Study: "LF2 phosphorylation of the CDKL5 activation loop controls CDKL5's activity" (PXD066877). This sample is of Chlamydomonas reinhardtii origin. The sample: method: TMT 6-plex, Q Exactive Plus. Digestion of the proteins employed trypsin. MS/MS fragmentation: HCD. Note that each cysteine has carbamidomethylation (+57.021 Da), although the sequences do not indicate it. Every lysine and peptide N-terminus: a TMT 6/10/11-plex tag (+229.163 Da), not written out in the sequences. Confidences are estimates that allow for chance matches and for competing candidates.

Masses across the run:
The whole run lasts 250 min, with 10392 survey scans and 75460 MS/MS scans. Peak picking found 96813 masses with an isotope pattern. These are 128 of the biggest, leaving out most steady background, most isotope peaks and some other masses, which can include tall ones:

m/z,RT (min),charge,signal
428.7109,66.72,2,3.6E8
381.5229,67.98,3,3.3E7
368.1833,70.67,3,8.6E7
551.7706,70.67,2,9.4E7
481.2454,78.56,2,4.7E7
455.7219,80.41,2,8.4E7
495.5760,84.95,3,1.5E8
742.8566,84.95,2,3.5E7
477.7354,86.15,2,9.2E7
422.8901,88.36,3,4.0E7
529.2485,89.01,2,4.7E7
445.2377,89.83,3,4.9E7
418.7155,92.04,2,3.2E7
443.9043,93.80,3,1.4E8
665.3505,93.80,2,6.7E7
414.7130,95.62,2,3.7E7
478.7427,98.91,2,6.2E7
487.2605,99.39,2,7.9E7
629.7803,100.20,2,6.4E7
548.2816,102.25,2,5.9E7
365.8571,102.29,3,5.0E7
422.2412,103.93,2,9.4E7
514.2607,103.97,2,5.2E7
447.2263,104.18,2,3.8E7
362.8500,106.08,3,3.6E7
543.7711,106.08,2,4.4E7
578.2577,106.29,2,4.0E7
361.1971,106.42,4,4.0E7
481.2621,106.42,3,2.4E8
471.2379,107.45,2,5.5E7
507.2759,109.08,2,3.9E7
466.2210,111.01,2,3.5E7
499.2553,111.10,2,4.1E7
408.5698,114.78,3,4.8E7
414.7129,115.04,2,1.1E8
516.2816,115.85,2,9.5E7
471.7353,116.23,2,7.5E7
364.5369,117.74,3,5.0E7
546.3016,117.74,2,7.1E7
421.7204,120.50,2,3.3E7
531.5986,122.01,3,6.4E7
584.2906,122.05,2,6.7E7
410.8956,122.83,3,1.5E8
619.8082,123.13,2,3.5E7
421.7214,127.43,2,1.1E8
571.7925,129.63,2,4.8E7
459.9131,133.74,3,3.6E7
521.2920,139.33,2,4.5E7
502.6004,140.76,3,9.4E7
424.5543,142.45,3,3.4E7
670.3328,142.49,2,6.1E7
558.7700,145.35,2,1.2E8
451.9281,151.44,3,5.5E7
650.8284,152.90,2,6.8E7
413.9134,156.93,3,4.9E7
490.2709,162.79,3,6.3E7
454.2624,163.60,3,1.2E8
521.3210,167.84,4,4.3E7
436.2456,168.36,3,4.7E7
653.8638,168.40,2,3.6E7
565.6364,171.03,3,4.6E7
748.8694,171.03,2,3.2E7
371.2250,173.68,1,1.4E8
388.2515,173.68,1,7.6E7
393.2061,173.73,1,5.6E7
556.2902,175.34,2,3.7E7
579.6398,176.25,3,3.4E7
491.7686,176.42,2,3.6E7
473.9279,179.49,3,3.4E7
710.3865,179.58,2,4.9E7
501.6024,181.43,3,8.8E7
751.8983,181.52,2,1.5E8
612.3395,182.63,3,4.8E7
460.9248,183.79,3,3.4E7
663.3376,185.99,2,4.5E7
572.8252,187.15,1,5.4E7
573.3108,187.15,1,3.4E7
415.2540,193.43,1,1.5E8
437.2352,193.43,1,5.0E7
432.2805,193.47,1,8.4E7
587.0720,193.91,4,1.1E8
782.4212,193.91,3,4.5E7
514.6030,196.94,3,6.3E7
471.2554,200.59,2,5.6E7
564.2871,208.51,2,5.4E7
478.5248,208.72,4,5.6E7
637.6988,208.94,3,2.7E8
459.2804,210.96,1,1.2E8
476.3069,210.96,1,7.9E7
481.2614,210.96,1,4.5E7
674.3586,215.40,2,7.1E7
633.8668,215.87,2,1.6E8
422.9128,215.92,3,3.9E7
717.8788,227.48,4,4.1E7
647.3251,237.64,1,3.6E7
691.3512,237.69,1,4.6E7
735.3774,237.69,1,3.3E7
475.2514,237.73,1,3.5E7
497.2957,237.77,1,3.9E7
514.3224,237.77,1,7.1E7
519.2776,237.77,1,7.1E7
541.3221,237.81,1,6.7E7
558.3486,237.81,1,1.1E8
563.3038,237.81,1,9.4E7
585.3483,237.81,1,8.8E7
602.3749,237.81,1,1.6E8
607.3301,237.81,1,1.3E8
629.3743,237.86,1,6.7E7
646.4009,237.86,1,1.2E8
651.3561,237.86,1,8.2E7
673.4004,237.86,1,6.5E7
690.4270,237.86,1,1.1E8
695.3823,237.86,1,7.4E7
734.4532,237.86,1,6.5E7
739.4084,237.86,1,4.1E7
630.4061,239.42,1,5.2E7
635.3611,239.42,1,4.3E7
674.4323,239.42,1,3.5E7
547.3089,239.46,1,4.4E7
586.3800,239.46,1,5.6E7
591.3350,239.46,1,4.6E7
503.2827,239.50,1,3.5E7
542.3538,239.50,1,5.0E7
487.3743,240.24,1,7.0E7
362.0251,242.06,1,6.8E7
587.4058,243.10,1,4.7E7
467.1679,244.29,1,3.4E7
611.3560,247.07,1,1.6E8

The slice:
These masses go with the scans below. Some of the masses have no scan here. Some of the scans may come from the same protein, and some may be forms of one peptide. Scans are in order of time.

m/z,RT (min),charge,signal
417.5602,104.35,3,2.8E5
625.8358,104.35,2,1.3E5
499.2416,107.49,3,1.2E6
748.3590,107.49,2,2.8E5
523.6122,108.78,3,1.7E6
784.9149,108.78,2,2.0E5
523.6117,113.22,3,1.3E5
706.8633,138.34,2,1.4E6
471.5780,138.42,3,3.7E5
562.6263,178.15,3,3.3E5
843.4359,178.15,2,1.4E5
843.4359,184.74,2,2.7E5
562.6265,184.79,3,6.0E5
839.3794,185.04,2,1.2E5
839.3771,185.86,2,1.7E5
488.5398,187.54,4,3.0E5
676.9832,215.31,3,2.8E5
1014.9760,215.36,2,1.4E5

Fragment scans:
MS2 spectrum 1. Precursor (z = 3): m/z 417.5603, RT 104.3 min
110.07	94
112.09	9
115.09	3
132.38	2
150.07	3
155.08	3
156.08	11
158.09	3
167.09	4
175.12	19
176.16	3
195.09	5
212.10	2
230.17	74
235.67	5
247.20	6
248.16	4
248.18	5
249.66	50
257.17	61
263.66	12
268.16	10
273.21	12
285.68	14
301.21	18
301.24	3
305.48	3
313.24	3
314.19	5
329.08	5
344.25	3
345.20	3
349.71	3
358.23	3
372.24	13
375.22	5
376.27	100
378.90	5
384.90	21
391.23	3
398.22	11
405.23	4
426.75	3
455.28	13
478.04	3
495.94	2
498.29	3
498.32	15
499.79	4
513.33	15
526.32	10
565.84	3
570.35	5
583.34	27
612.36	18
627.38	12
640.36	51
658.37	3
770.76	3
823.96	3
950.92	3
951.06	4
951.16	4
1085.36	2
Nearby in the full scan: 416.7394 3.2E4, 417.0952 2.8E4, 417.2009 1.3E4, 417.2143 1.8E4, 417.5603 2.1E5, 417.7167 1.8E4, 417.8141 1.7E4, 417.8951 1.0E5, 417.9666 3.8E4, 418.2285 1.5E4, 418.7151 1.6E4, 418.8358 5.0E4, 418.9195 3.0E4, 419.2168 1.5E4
Marked peaks:
| m/z | ion |
|---|---|
| 110.07 | imm(H) |
| 167.09 | internal GH-CO |
| 195.09 | internal GH |
| 230.17 | cleaved tag |
| 257.17 | y2++ |
| 273.21 | a1 |
| 285.68 | y3++ |
| 301.21 | b1 |
| 314.19 | y4++ |
| 344.25 | a2 |
| 349.71 | y5++ |
| 372.24 | b2 |
| 376.27 | y1 |
| 384.90 | precursor-H3PO4+++ |
| 391.23 | y6-H3PO4++ |
| 426.75 | y7-H3PO4++ |
| 455.28 | b3-H3PO4 |
| 513.33 | y2 |
| 526.32 | b4-H3PO4 |
| 570.35 | y3 |
| 583.34 | b5-H3PO4 |
| 627.38 | y4 |
| 640.36 | b6-H3PO4 |
Proposed sequence: AAT[+79.9663]AGGHK
How sure: 99%

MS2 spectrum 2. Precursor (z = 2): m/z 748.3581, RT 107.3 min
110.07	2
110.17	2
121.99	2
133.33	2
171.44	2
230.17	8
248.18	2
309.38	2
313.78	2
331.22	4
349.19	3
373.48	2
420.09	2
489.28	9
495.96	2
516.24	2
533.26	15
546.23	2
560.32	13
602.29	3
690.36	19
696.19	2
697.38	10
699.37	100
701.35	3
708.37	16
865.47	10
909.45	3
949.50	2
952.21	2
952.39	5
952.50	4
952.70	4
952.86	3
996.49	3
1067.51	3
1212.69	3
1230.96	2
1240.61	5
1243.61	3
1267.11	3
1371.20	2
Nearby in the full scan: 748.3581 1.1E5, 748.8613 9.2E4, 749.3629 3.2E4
Marked peaks:
| m/z | ion |
|---|---|
| 110.07 | imm(H) |
| 230.17 | cleaved tag |
| 331.22 | b1 |
| 489.28 | b3 |
| 516.24 | y5-NH3 |
| 533.26 | y5 |
| 560.32 | b4 |
| 602.29 | y6-H3PO4 |
| 697.38 | b5 |
| 699.37 | precursor-H3PO4++ |
| 701.35 | y7-H3PO4 |
| 865.47 | b7-H3PO4 |
| 909.45 | y9-H3PO4 |
| 996.49 | y10-H3PO4 |
| 1067.51 | y11-H3PO4 |
Proposed sequence: TASAHVS[+79.9663]PSSSR
How sure: 99%

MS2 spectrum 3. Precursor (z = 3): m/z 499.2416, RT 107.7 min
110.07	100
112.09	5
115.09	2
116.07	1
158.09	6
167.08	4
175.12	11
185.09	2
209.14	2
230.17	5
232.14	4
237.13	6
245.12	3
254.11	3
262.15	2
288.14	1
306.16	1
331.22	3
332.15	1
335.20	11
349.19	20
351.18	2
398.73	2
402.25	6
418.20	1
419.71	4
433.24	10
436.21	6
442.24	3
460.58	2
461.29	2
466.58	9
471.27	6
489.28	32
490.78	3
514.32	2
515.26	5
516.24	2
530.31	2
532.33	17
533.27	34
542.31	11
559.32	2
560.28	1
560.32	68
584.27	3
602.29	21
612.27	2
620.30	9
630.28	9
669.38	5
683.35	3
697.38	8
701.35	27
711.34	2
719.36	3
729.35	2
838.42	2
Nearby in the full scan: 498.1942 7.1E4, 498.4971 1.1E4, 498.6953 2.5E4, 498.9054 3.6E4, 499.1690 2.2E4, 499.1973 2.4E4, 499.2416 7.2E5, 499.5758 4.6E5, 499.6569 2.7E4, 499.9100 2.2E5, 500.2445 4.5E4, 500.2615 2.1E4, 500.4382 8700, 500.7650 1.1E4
Same neutral mass as scan 2, in a different charge state and at about the same time. Shared peaks include scan 2's b1, b3, b4, b5 and y5.
Marked peaks:
| m/z | ion |
|---|---|
| 110.07 | imm(H) |
| 112.09 | imm(R-NH3) |
| 158.09 | y1-NH3 |
| 167.08 | internal PS-H2O |
| 175.12 | y1 |
| 185.09 | internal PS |
| 209.14 | internal HV-CO |
| 230.17 | cleaved tag |
| 237.13 | internal HV |
| 245.12 | y2-NH3 |
| 262.15 | y2 |
| 331.22 | b1 |
| 332.15 | y3-NH3 |
| 349.19 | b5++ |
| 351.18 | y7-H3PO4++ |
| 398.73 | b6++ |
| 402.25 | b2 |
| 418.20 | y4-H2O |
| 419.71 | y8-H3PO4++ |
| 433.24 | b7-H3PO4++ |
| 436.21 | y4 |
| 461.29 | a3 |
| 466.58 | precursor-H3PO4+++ |
| 471.27 | b3-H2O |
| 489.28 | b3 |
| 515.26 | y5-H2O |
| 516.24 | y5-NH3 |
| 532.33 | a4 |
| 533.27 | y5 |
| 542.31 | b4-H2O |
| 560.32 | b4 |
| 602.29 | y6-H3PO4 |
| 669.38 | a5 |
| 697.38 | b5 |
| 701.35 | y7-H3PO4 |
| 838.42 | y8-H3PO4 |
Proposed sequence: TASAHVS[+79.9663]PSSSR
How sure: 99%

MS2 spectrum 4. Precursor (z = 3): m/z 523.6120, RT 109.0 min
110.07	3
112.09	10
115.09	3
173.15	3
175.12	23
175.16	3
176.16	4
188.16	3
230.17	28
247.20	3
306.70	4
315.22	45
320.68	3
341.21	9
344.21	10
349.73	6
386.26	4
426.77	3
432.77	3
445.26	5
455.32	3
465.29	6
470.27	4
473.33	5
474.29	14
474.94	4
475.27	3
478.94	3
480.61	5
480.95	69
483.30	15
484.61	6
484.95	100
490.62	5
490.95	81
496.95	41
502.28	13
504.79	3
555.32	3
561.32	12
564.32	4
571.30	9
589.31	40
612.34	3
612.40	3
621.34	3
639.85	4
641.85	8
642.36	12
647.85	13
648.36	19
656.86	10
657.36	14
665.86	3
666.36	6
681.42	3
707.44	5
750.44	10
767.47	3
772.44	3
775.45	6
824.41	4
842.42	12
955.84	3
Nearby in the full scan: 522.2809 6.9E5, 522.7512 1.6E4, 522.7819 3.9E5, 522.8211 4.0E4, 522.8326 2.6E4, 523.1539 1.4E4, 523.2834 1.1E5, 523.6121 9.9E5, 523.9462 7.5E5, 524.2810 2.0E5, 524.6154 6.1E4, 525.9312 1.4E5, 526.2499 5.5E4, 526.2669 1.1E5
Marked peaks:
| m/z | ion |
|---|---|
| 112.09 | imm(R-NH3) |
| 175.12 | y1 |
| 230.17 | cleaved tag |
| 306.70 | y3-NH3++ |
| 315.22 | y3++ |
| 344.21 | b1 |
| 349.73 | y4-H3PO4++ |
| 445.26 | b2 |
| 490.95 | precursor-H3PO4+++ |
| 502.28 | b3 |
| 561.32 | a4 |
| 564.32 | y9-H3PO4++ |
| 571.30 | b4-H2O |
| 589.31 | b4 |
| 612.40 | y3-NH3 |
| 842.42 | b7-H3PO4 |
Proposed sequence: NTGSPSS[+79.9663]PKR
How sure: 98%

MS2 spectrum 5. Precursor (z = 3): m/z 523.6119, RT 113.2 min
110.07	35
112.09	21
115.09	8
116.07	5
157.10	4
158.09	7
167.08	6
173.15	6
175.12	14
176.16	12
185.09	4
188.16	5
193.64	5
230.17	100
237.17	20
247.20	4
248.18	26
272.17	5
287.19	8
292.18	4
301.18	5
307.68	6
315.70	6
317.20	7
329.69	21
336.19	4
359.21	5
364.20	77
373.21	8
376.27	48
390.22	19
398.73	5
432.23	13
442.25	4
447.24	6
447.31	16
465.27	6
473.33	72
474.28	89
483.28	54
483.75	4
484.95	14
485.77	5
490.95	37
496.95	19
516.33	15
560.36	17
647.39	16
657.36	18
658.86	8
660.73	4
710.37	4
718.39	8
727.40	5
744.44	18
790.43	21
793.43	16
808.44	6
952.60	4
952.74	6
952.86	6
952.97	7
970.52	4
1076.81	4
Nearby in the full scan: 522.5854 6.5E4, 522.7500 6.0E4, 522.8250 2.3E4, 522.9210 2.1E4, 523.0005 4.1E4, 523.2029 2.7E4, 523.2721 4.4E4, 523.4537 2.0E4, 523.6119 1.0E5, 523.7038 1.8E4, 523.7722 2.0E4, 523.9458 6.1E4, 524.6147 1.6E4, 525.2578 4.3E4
Marked peaks:
| m/z | ion |
|---|---|
| 112.09 | imm(R-NH3) |
| 193.64 | b1++ |
| 230.17 | cleaved tag |
| 237.17 | y2++ |
| 272.17 | y3-NH3++ |
| 292.18 | b3-H2O++ |
| 301.18 | b3++ |
| 329.69 | b4++ |
| 364.20 | b5-H3PO4++ |
| 376.27 | y1 |
| 473.33 | y2 |
| 483.28 | b2-NH3 |
| 490.95 | precursor-H3PO4+++ |
| 560.36 | y3 |
| 647.39 | y4 |
| 727.40 | b5-H3PO4 |
| 744.44 | y5 |
Proposed sequence: RNTGS[+79.9663]PSSPK
How sure: 98%

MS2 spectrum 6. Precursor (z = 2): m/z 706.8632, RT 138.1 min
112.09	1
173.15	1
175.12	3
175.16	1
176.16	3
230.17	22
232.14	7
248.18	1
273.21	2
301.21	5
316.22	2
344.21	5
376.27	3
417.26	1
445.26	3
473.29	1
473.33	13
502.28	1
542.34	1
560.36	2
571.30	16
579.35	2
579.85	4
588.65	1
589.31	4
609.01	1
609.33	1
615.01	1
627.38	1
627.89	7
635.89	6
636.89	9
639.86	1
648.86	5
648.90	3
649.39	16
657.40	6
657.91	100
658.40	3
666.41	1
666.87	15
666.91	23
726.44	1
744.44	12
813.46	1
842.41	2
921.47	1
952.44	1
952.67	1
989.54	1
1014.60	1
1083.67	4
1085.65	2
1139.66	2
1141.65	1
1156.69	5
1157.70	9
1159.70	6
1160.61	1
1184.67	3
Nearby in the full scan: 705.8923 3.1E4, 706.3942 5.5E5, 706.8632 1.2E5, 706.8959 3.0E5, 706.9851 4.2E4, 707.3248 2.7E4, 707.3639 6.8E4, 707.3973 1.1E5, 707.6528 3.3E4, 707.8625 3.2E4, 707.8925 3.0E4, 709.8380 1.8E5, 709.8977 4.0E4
Against scan 5, the neutral mass is about 156.10 Da lighter. Recurring here: that scan's y1, y2, y3 and y5.
Marked peaks:
| m/z | ion |
|---|---|
| 230.17 | cleaved tag |
| 316.22 | a1 |
| 344.21 | b1 |
| 376.27 | y1 |
| 417.26 | a2 |
| 445.26 | b2 |
| 473.33 | y2 |
| 502.28 | b3 |
| 542.34 | y3-H2O |
| 560.36 | y3 |
| 571.30 | b4-H3PO4 |
| 726.44 | y5-H2O |
| 744.44 | y5 |
| 813.46 | y6-H3PO4 |
| 842.41 | b7-H3PO4 |
Proposed sequence: NTGS[+79.9663]PSSPK
How sure: 95%

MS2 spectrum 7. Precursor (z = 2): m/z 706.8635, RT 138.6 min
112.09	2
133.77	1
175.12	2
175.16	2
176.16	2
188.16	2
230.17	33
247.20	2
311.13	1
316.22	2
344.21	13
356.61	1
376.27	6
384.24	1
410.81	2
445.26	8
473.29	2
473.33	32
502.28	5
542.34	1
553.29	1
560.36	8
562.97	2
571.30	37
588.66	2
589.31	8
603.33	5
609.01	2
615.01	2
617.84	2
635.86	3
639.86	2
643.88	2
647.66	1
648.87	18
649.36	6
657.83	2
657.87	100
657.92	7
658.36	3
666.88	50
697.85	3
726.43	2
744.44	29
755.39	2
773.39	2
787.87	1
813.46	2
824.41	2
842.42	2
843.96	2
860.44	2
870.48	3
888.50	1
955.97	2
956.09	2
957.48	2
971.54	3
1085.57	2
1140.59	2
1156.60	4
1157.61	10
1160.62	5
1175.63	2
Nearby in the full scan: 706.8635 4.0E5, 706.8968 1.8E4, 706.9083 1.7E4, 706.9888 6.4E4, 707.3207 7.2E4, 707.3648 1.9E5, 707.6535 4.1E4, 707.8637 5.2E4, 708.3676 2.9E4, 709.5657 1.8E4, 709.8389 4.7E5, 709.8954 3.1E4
Marked peaks:
| m/z | ion |
|---|---|
| 230.17 | cleaved tag |
| 316.22 | a1 |
| 344.21 | b1 |
| 376.27 | y1 |
| 445.26 | b2 |
| 473.33 | y2 |
| 502.28 | b3 |
| 542.34 | y3-H2O |
| 560.36 | y3 |
| 571.30 | b4-H3PO4 |
| 657.87 | precursor-H3PO4++ |
| 697.85 | precursor-H2O++ |
| 726.43 | y5-H2O |
| 744.44 | y5 |
| 755.39 | b6-H3PO4 |
| 813.46 | y6-H3PO4 |
| 842.42 | b7-H3PO4 |
| 870.48 | y7-H3PO4 |
| 971.54 | y8-H3PO4 |
Proposed sequence: NTGS[+79.9663]PSSPK
How sure: 45%
Alternatives: NTGSPS[+79.9663]SPK, probability 35%; NTGSPSS[+79.9663]PK, probability 20%
These differ only in where the modification sits.

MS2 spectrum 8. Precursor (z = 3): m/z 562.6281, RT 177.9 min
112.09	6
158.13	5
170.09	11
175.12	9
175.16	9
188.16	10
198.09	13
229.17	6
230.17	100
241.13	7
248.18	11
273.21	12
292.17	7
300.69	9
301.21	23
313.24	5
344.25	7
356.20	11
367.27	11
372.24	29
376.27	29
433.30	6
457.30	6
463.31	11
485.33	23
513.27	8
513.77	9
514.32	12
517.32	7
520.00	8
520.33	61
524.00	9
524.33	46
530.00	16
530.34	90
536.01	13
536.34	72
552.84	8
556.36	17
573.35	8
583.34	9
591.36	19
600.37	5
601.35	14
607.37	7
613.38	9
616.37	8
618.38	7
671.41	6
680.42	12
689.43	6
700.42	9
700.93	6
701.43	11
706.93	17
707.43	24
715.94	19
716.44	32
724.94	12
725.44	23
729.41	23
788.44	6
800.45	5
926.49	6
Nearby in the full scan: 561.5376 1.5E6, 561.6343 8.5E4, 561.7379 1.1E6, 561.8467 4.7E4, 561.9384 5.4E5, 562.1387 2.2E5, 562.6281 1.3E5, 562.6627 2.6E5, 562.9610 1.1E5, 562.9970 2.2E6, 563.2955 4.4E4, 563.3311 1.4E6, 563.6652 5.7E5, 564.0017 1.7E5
Marked peaks:
| m/z | ion |
|---|---|
| 230.17 | cleaved tag |
| 376.27 | y1 |
| 457.30 | b3 |
| 463.31 | y2 |
| 514.32 | b4 |
| 520.33 | y3 |
| 573.35 | y4-H2O |
| 583.34 | b5-H2O |
| 591.36 | y4 |
| 601.35 | b5 |
| 729.41 | b6 |
| 788.44 | y7-H3PO4 |
| 800.45 | b7 |
| 926.49 | b9-H3PO4 |
Proposed sequence: IGGGSQAGS[+79.9663]AAGSK
How sure: 99%

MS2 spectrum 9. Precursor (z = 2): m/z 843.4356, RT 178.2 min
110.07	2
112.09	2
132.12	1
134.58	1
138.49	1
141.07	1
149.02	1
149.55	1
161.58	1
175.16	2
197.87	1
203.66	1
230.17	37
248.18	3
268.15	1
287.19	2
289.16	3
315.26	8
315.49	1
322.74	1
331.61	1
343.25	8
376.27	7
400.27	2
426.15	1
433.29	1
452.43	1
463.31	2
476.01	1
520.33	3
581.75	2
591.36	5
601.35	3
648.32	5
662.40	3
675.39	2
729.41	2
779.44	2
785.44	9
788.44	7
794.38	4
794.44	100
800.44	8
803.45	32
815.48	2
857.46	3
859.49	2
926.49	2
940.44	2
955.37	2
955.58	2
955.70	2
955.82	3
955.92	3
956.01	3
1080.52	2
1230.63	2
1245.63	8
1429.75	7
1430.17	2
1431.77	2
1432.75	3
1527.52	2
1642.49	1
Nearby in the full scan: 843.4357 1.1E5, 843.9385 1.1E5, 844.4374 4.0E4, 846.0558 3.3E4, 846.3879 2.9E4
The same neutral mass as scan 8, at another charge and at about the same time. Recurring here: scan 8's b5, b6, b7, y1, y2, y3 and y4.
Marked peaks:
| m/z | ion |
|---|---|
| 230.17 | cleaved tag |
| 315.26 | a1 |
| 343.25 | b1 |
| 376.27 | y1 |
| 400.27 | b2 |
| 463.31 | y2 |
| 520.33 | y3 |
| 591.36 | y4 |
| 601.35 | b5 |
| 662.40 | y5 |
| 729.41 | b6 |
| 788.44 | y7-H3PO4 |
| 794.44 | precursor-H3PO4++ |
| 800.44 | b7 |
| 857.46 | b8 |
| 859.49 | y8-H3PO4 |
| 926.49 | b9-H3PO4 |
| 1245.63 | y13-H3PO4 |
Proposed sequence: IGGGSQAGS[+79.9663]AAGSK
How sure: 99%

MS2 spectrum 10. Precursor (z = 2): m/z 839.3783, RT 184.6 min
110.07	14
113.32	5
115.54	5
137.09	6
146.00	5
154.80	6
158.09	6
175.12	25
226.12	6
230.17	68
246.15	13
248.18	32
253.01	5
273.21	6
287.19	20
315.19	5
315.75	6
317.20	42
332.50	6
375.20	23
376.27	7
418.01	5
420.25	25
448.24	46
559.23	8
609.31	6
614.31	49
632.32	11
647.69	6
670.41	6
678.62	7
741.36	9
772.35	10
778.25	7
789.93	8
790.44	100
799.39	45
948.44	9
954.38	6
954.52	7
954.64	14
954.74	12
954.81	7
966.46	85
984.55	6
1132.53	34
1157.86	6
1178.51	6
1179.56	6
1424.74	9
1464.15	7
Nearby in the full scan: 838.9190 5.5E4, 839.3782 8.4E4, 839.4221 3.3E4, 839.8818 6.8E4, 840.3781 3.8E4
Marked peaks:
| m/z | ion |
|---|---|
| 158.09 | y1-NH3 |
| 175.12 | y1 |
| 230.17 | cleaved tag |
| 246.15 | y2 |
| 317.20 | b1 |
| 375.20 | y3 |
| 420.25 | a2 |
| 448.24 | b2 |
| 614.31 | b4-H3PO4 |
| 772.35 | y7 |
| 948.44 | y9-H2O |
| 966.46 | y9 |
| 1132.53 | y11-H3PO4 |
Proposed sequence: SMPS[+79.9663]PPPGQDEAR
How sure: 99%

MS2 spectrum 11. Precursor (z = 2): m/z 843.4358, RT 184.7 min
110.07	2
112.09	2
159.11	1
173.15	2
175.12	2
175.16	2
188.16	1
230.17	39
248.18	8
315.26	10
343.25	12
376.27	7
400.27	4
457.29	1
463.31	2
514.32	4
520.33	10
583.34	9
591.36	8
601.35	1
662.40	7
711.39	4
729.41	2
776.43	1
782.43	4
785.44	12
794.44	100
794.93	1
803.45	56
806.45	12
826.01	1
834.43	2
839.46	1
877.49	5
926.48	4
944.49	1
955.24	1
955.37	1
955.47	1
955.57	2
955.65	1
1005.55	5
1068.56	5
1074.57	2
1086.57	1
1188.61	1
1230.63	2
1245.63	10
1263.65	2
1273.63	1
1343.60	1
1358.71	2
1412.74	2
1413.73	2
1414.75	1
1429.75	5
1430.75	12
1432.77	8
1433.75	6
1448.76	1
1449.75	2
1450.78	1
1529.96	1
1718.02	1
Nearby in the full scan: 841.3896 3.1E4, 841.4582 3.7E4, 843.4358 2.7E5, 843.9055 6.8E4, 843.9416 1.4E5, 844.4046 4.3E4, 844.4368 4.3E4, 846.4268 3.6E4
The same precursor as scan 9, but 7 min later. A modification may sit on another residue here, which would move the fragments between the two sites. Recurring here: that scan's b1, b2, y1, y2, y3, y4 and y5.
Marked peaks:
| m/z | ion |
|---|---|
| 230.17 | cleaved tag |
| 315.26 | a1 |
| 343.25 | b1 |
| 376.27 | y1 |
| 400.27 | b2 |
| 457.29 | b3 |
| 463.31 | y2 |
| 514.32 | b4 |
| 520.33 | y3 |
| 583.34 | b5-H3PO4 |
| 591.36 | y4 |
| 662.40 | y5 |
| 711.39 | b6-H3PO4 |
| 782.43 | b7-H3PO4 |
| 794.44 | precursor-H3PO4++ |
| 806.45 | y7 |
| 834.43 | precursor-H2O++ |
| 839.46 | b8-H3PO4 |
| 877.49 | y8 |
| 926.48 | b9-H3PO4 |
| 1005.55 | y9 |
| 1068.56 | b11-H3PO4 |
| 1074.57 | y10-H3PO4 |
| 1188.61 | y12-H3PO4 |
| 1245.63 | y13-H3PO4 |
| 1343.60 | y13 |
Proposed sequence: IGGGS[+79.9663]QAGSAAGSK
How sure: 99%

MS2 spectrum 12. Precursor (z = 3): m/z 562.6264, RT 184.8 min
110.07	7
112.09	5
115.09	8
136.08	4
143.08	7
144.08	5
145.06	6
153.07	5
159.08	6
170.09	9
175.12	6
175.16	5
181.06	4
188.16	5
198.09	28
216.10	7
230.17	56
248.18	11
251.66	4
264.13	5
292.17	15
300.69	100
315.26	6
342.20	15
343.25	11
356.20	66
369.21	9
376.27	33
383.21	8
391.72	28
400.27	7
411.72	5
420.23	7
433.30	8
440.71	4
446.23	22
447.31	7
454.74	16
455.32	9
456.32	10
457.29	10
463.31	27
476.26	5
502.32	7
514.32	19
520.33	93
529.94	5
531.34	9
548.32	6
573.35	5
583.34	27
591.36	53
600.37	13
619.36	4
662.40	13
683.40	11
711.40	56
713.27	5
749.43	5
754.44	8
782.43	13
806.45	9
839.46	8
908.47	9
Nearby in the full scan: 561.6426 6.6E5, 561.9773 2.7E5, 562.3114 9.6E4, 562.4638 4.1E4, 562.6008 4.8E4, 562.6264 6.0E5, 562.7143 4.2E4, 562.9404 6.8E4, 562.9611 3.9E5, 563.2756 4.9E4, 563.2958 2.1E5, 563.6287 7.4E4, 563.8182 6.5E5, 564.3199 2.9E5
Same neutral mass as scan 11, in a different charge state and at about the same time. Shared peaks include that scan's b3, b4, y1, y2, y3, y4, y5 and y7.
Marked peaks:
| m/z | ion |
|---|---|
| 115.09 | internal AA-CO |
| 143.08 | internal AA |
| 145.06 | internal GS |
| 159.08 | internal SA |
| 198.09 | internal AGS-H2O |
| 216.10 | internal AGS |
| 230.17 | cleaved tag |
| 251.66 | y3-H2O++ |
| 315.26 | a1 |
| 343.25 | b1 |
| 376.27 | y1 |
| 400.27 | b2 |
| 457.29 | b3 |
| 463.31 | y2 |
| 502.32 | y3-H2O |
| 514.32 | b4 |
| 520.33 | y3 |
| 573.35 | y4-H2O |
| 583.34 | b5-H3PO4 |
| 591.36 | y4 |
| 662.40 | y5 |
| 711.40 | b6-H3PO4 |
| 749.43 | y6 |
| 782.43 | b7-H3PO4 |
| 806.45 | y7 |
| 839.46 | b8-H3PO4 |
Proposed sequence: IGGGS[+79.9663]QAGSAAGSK
How sure: 99%

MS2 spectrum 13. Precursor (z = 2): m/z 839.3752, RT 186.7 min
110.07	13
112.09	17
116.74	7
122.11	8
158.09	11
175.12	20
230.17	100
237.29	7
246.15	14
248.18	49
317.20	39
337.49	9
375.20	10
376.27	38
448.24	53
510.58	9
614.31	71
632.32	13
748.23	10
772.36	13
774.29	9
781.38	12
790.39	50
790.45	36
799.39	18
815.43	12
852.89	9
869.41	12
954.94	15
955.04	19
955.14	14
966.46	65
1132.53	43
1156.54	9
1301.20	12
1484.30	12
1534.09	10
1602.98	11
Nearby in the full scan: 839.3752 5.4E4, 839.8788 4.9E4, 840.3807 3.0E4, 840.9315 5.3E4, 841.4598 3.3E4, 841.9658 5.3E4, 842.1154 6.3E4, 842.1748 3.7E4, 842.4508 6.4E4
Same precursor as scan 10, but 2 min later. Recurring here: that scan's b1, b2, y1, y2, y3, y7 and y9.
Marked peaks:
| m/z | ion |
|---|---|
| 112.09 | imm(R-NH3) |
| 158.09 | y1-NH3 |
| 175.12 | y1 |
| 230.17 | cleaved tag |
| 246.15 | y2 |
| 317.20 | b1 |
| 375.20 | y3 |
| 448.24 | b2 |
| 614.31 | b4-H3PO4 |
| 772.36 | y7 |
| 790.39 | precursor-H3PO4++ |
| 869.41 | y8 |
| 966.46 | y9 |
| 1132.53 | y11-H3PO4 |
Proposed sequence: SMPS[+79.9663]PPPGQDEAR
How sure: 99%

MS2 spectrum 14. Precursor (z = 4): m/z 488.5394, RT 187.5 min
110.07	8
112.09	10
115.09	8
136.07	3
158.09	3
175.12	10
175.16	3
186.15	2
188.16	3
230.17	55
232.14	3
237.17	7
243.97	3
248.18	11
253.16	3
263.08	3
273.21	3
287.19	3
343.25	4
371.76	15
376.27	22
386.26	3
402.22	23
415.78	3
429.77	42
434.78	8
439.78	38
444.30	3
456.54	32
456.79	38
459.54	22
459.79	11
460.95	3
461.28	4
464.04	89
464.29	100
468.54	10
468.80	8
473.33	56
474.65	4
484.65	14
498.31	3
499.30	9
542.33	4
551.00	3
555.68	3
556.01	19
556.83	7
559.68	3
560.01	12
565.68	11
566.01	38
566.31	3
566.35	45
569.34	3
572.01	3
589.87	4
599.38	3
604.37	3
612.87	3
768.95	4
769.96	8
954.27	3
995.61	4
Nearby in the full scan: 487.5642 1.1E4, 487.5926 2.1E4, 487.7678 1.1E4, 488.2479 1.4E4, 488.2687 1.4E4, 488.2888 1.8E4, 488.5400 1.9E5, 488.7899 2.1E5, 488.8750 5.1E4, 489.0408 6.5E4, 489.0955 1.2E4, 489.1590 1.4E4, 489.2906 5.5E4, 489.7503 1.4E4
Marked peaks:
| m/z | ion |
|---|---|
| 112.09 | imm(R-NH3) |
| 230.17 | cleaved tag |
| 237.17 | y2++ |
| 287.19 | b1 |
| 371.76 | y4++ |
| 376.27 | y1 |
| 402.22 | b2 |
| 429.77 | b4++ |
| 464.04 | precursor-H3PO4++++ |
| 464.29 | precursor-H3PO4++++ isotope |
| 473.33 | y2 |
| 498.31 | y7-H3PO4++ |
| 612.87 | b8-H3PO4++ |
| 995.61 | y7-H3PO4 |
Proposed sequence: GDVKPSS[+79.9663]LRPK
How sure: 60%
Alternatives: GDVKPS[+79.9663]SLRPK, probability 30%
These differ only in where the modification sits.

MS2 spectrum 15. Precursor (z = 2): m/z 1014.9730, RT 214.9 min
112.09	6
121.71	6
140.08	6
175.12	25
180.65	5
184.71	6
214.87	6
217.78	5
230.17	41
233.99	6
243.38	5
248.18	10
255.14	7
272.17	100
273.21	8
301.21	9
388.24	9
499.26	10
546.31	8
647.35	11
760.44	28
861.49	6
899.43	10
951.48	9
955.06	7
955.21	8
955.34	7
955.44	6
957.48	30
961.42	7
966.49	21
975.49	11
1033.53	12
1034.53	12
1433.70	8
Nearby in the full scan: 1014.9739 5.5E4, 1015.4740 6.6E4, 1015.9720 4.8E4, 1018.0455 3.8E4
Marked peaks:
| m/z | ion |
|---|---|
| 112.09 | imm(R-NH3) |
| 175.12 | y1 |
| 230.17 | cleaved tag |
| 255.14 | y2-NH3 |
| 272.17 | y2 |
| 273.21 | a1 |
| 301.21 | b1 |
| 388.24 | b2 |
| 499.26 | y5-H3PO4 |
| 546.31 | b4 |
| 647.35 | b5 |
| 760.44 | b6 |
| 861.49 | b7 |
| 1033.53 | b9 |
| 1034.53 | b9 isotope |
Proposed sequence: ASASTITGDGGIGDGST[+79.9663]PR
How sure: 85%
Alternatives: ASASTITGDGGIGDGS[+79.9663]TPR, probability 10%
These differ only in where the modification sits.

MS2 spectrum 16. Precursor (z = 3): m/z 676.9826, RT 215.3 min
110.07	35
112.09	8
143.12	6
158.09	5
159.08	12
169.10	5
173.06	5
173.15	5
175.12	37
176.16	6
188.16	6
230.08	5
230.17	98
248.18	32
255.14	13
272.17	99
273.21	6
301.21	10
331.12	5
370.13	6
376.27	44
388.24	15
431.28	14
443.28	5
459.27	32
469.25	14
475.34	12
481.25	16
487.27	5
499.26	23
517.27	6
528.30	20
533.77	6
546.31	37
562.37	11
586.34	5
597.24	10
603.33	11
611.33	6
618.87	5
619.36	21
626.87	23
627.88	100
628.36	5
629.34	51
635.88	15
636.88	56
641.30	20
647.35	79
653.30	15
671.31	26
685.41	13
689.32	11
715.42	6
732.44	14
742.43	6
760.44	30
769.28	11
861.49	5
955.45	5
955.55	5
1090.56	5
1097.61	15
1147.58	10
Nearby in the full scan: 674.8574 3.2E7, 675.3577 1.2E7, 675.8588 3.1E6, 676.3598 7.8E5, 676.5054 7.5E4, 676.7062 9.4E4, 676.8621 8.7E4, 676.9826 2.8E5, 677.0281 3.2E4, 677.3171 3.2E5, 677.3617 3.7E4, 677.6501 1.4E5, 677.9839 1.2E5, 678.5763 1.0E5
The same neutral mass as scan 15, in a different charge state and at about the same time. Recurring here: scan 15's b1, b2, b4, b5, b6, b7, y1 and y2.
Marked peaks:
| m/z | ion |
|---|---|
| 112.09 | imm(R-NH3) |
| 158.09 | y1-NH3 |
| 159.08 | internal SA |
| 173.06 | internal GD |
| 175.12 | y1 |
| 230.08 | internal GDG |
| 230.17 | cleaved tag |
| 255.14 | y2-NH3 |
| 272.17 | y2 |
| 273.21 | a1 |
| 301.21 | b1 |
| 331.12 | internal TGDG |
| 388.24 | b2 |
| 431.28 | a3 |
| 459.27 | b3 |
| 499.26 | y5-H3PO4 |
| 528.30 | b4-H2O |
| 546.31 | b4 |
| 597.24 | y5 |
| 619.36 | a5 |
| 629.34 | b5-H2O |
| 647.35 | b5 |
| 671.31 | precursor-NH3+++ |
| 732.44 | a6 |
| 742.43 | b6-H2O |
| 760.44 | b6 |
| 769.28 | y7 |
| 861.49 | b7 |
| 1090.56 | b10 |
| 1147.58 | b11 |
Proposed sequence: ASASTITGDGGIGDGST[+79.9663]PR
How sure: 75%
Alternatives: ASASTITGDGGIGDGS[+79.9663]TPR, probability 10%
These differ only in where the modification sits.

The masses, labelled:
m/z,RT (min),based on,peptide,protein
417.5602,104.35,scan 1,AAT[+79.9663]AGGHK,Cyclic nucleotide-binding domain-containing protein (A0A2K3DLJ1)
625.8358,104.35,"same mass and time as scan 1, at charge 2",AAT[+79.9663]AGGHK,Cyclic nucleotide-binding domain-containing protein (A0A2K3DLJ1)
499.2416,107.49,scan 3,TASAHVS[+79.9663]PSSSR,Cyclic nucleotide-binding domain-containing protein (A0A2K3DLJ1)
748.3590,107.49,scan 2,TASAHVS[+79.9663]PSSSR,Cyclic nucleotide-binding domain-containing protein (A0A2K3DLJ1)
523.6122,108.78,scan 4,NTGSPSS[+79.9663]PKR,Cyclic nucleotide-binding domain-containing protein (A0A2K3DLJ1)
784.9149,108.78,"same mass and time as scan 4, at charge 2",NTGSPSS[+79.9663]PKR,Cyclic nucleotide-binding domain-containing protein (A0A2K3DLJ1)
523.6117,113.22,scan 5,RNTGS[+79.9663]PSSPK,Cyclic nucleotide-binding domain-containing protein (A0A2K3DLJ1)
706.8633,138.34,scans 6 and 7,NTGS[+79.9663]PSSPK,Cyclic nucleotide-binding domain-containing protein (A0A2K3DLJ1)
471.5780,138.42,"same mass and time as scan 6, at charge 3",NTGS[+79.9663]PSSPK,Cyclic nucleotide-binding domain-containing protein (A0A2K3DLJ1)
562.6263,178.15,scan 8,IGGGSQAGS[+79.9663]AAGSK,Cyclic nucleotide-binding domain-containing protein (A0A2K3DLJ1)
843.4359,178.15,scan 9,IGGGSQAGS[+79.9663]AAGSK,Cyclic nucleotide-binding domain-containing protein (A0A2K3DLJ1)
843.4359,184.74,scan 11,IGGGS[+79.9663]QAGSAAGSK,Cyclic nucleotide-binding domain-containing protein (A0A2K3DLJ1)
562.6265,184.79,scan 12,IGGGS[+79.9663]QAGSAAGSK,Cyclic nucleotide-binding domain-containing protein (A0A2K3DLJ1)
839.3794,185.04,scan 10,SMPS[+79.9663]PPPGQDEAR,Cyclic nucleotide-binding domain-containing protein (A0A2K3DLJ1)
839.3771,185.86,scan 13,SMPS[+79.9663]PPPGQDEAR,Cyclic nucleotide-binding domain-containing protein (A0A2K3DLJ1)
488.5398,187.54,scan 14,GDVKPSS[+79.9663]LRPK (site uncertain),Cyclic nucleotide-binding domain-containing protein (A0A2K3DLJ1)
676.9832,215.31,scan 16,ASASTITGDGGIGDGST[+79.9663]PR (site uncertain),Cyclic nucleotide-binding domain-containing protein (A0A2K3DLJ1)
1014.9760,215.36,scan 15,ASASTITGDGGIGDGST[+79.9663]PR (site uncertain),Cyclic nucleotide-binding domain-containing protein (A0A2K3DLJ1)

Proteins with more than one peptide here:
- Scans 1, 2, 3, 4, 5, 6, 7, 8, 9, 10, 11, 12, 13, 14, 15 and 16: 9 peptides of Cyclic nucleotide-binding domain-containing protein (CHLRE_07g354650v5, A0A2K3DLJ1). These scans cover residues 1111-1124, 1133-1144, 1268-1280, 1407-1417, 1918-1936, 2164-2171 and 2247-2257 of its 3624 residues.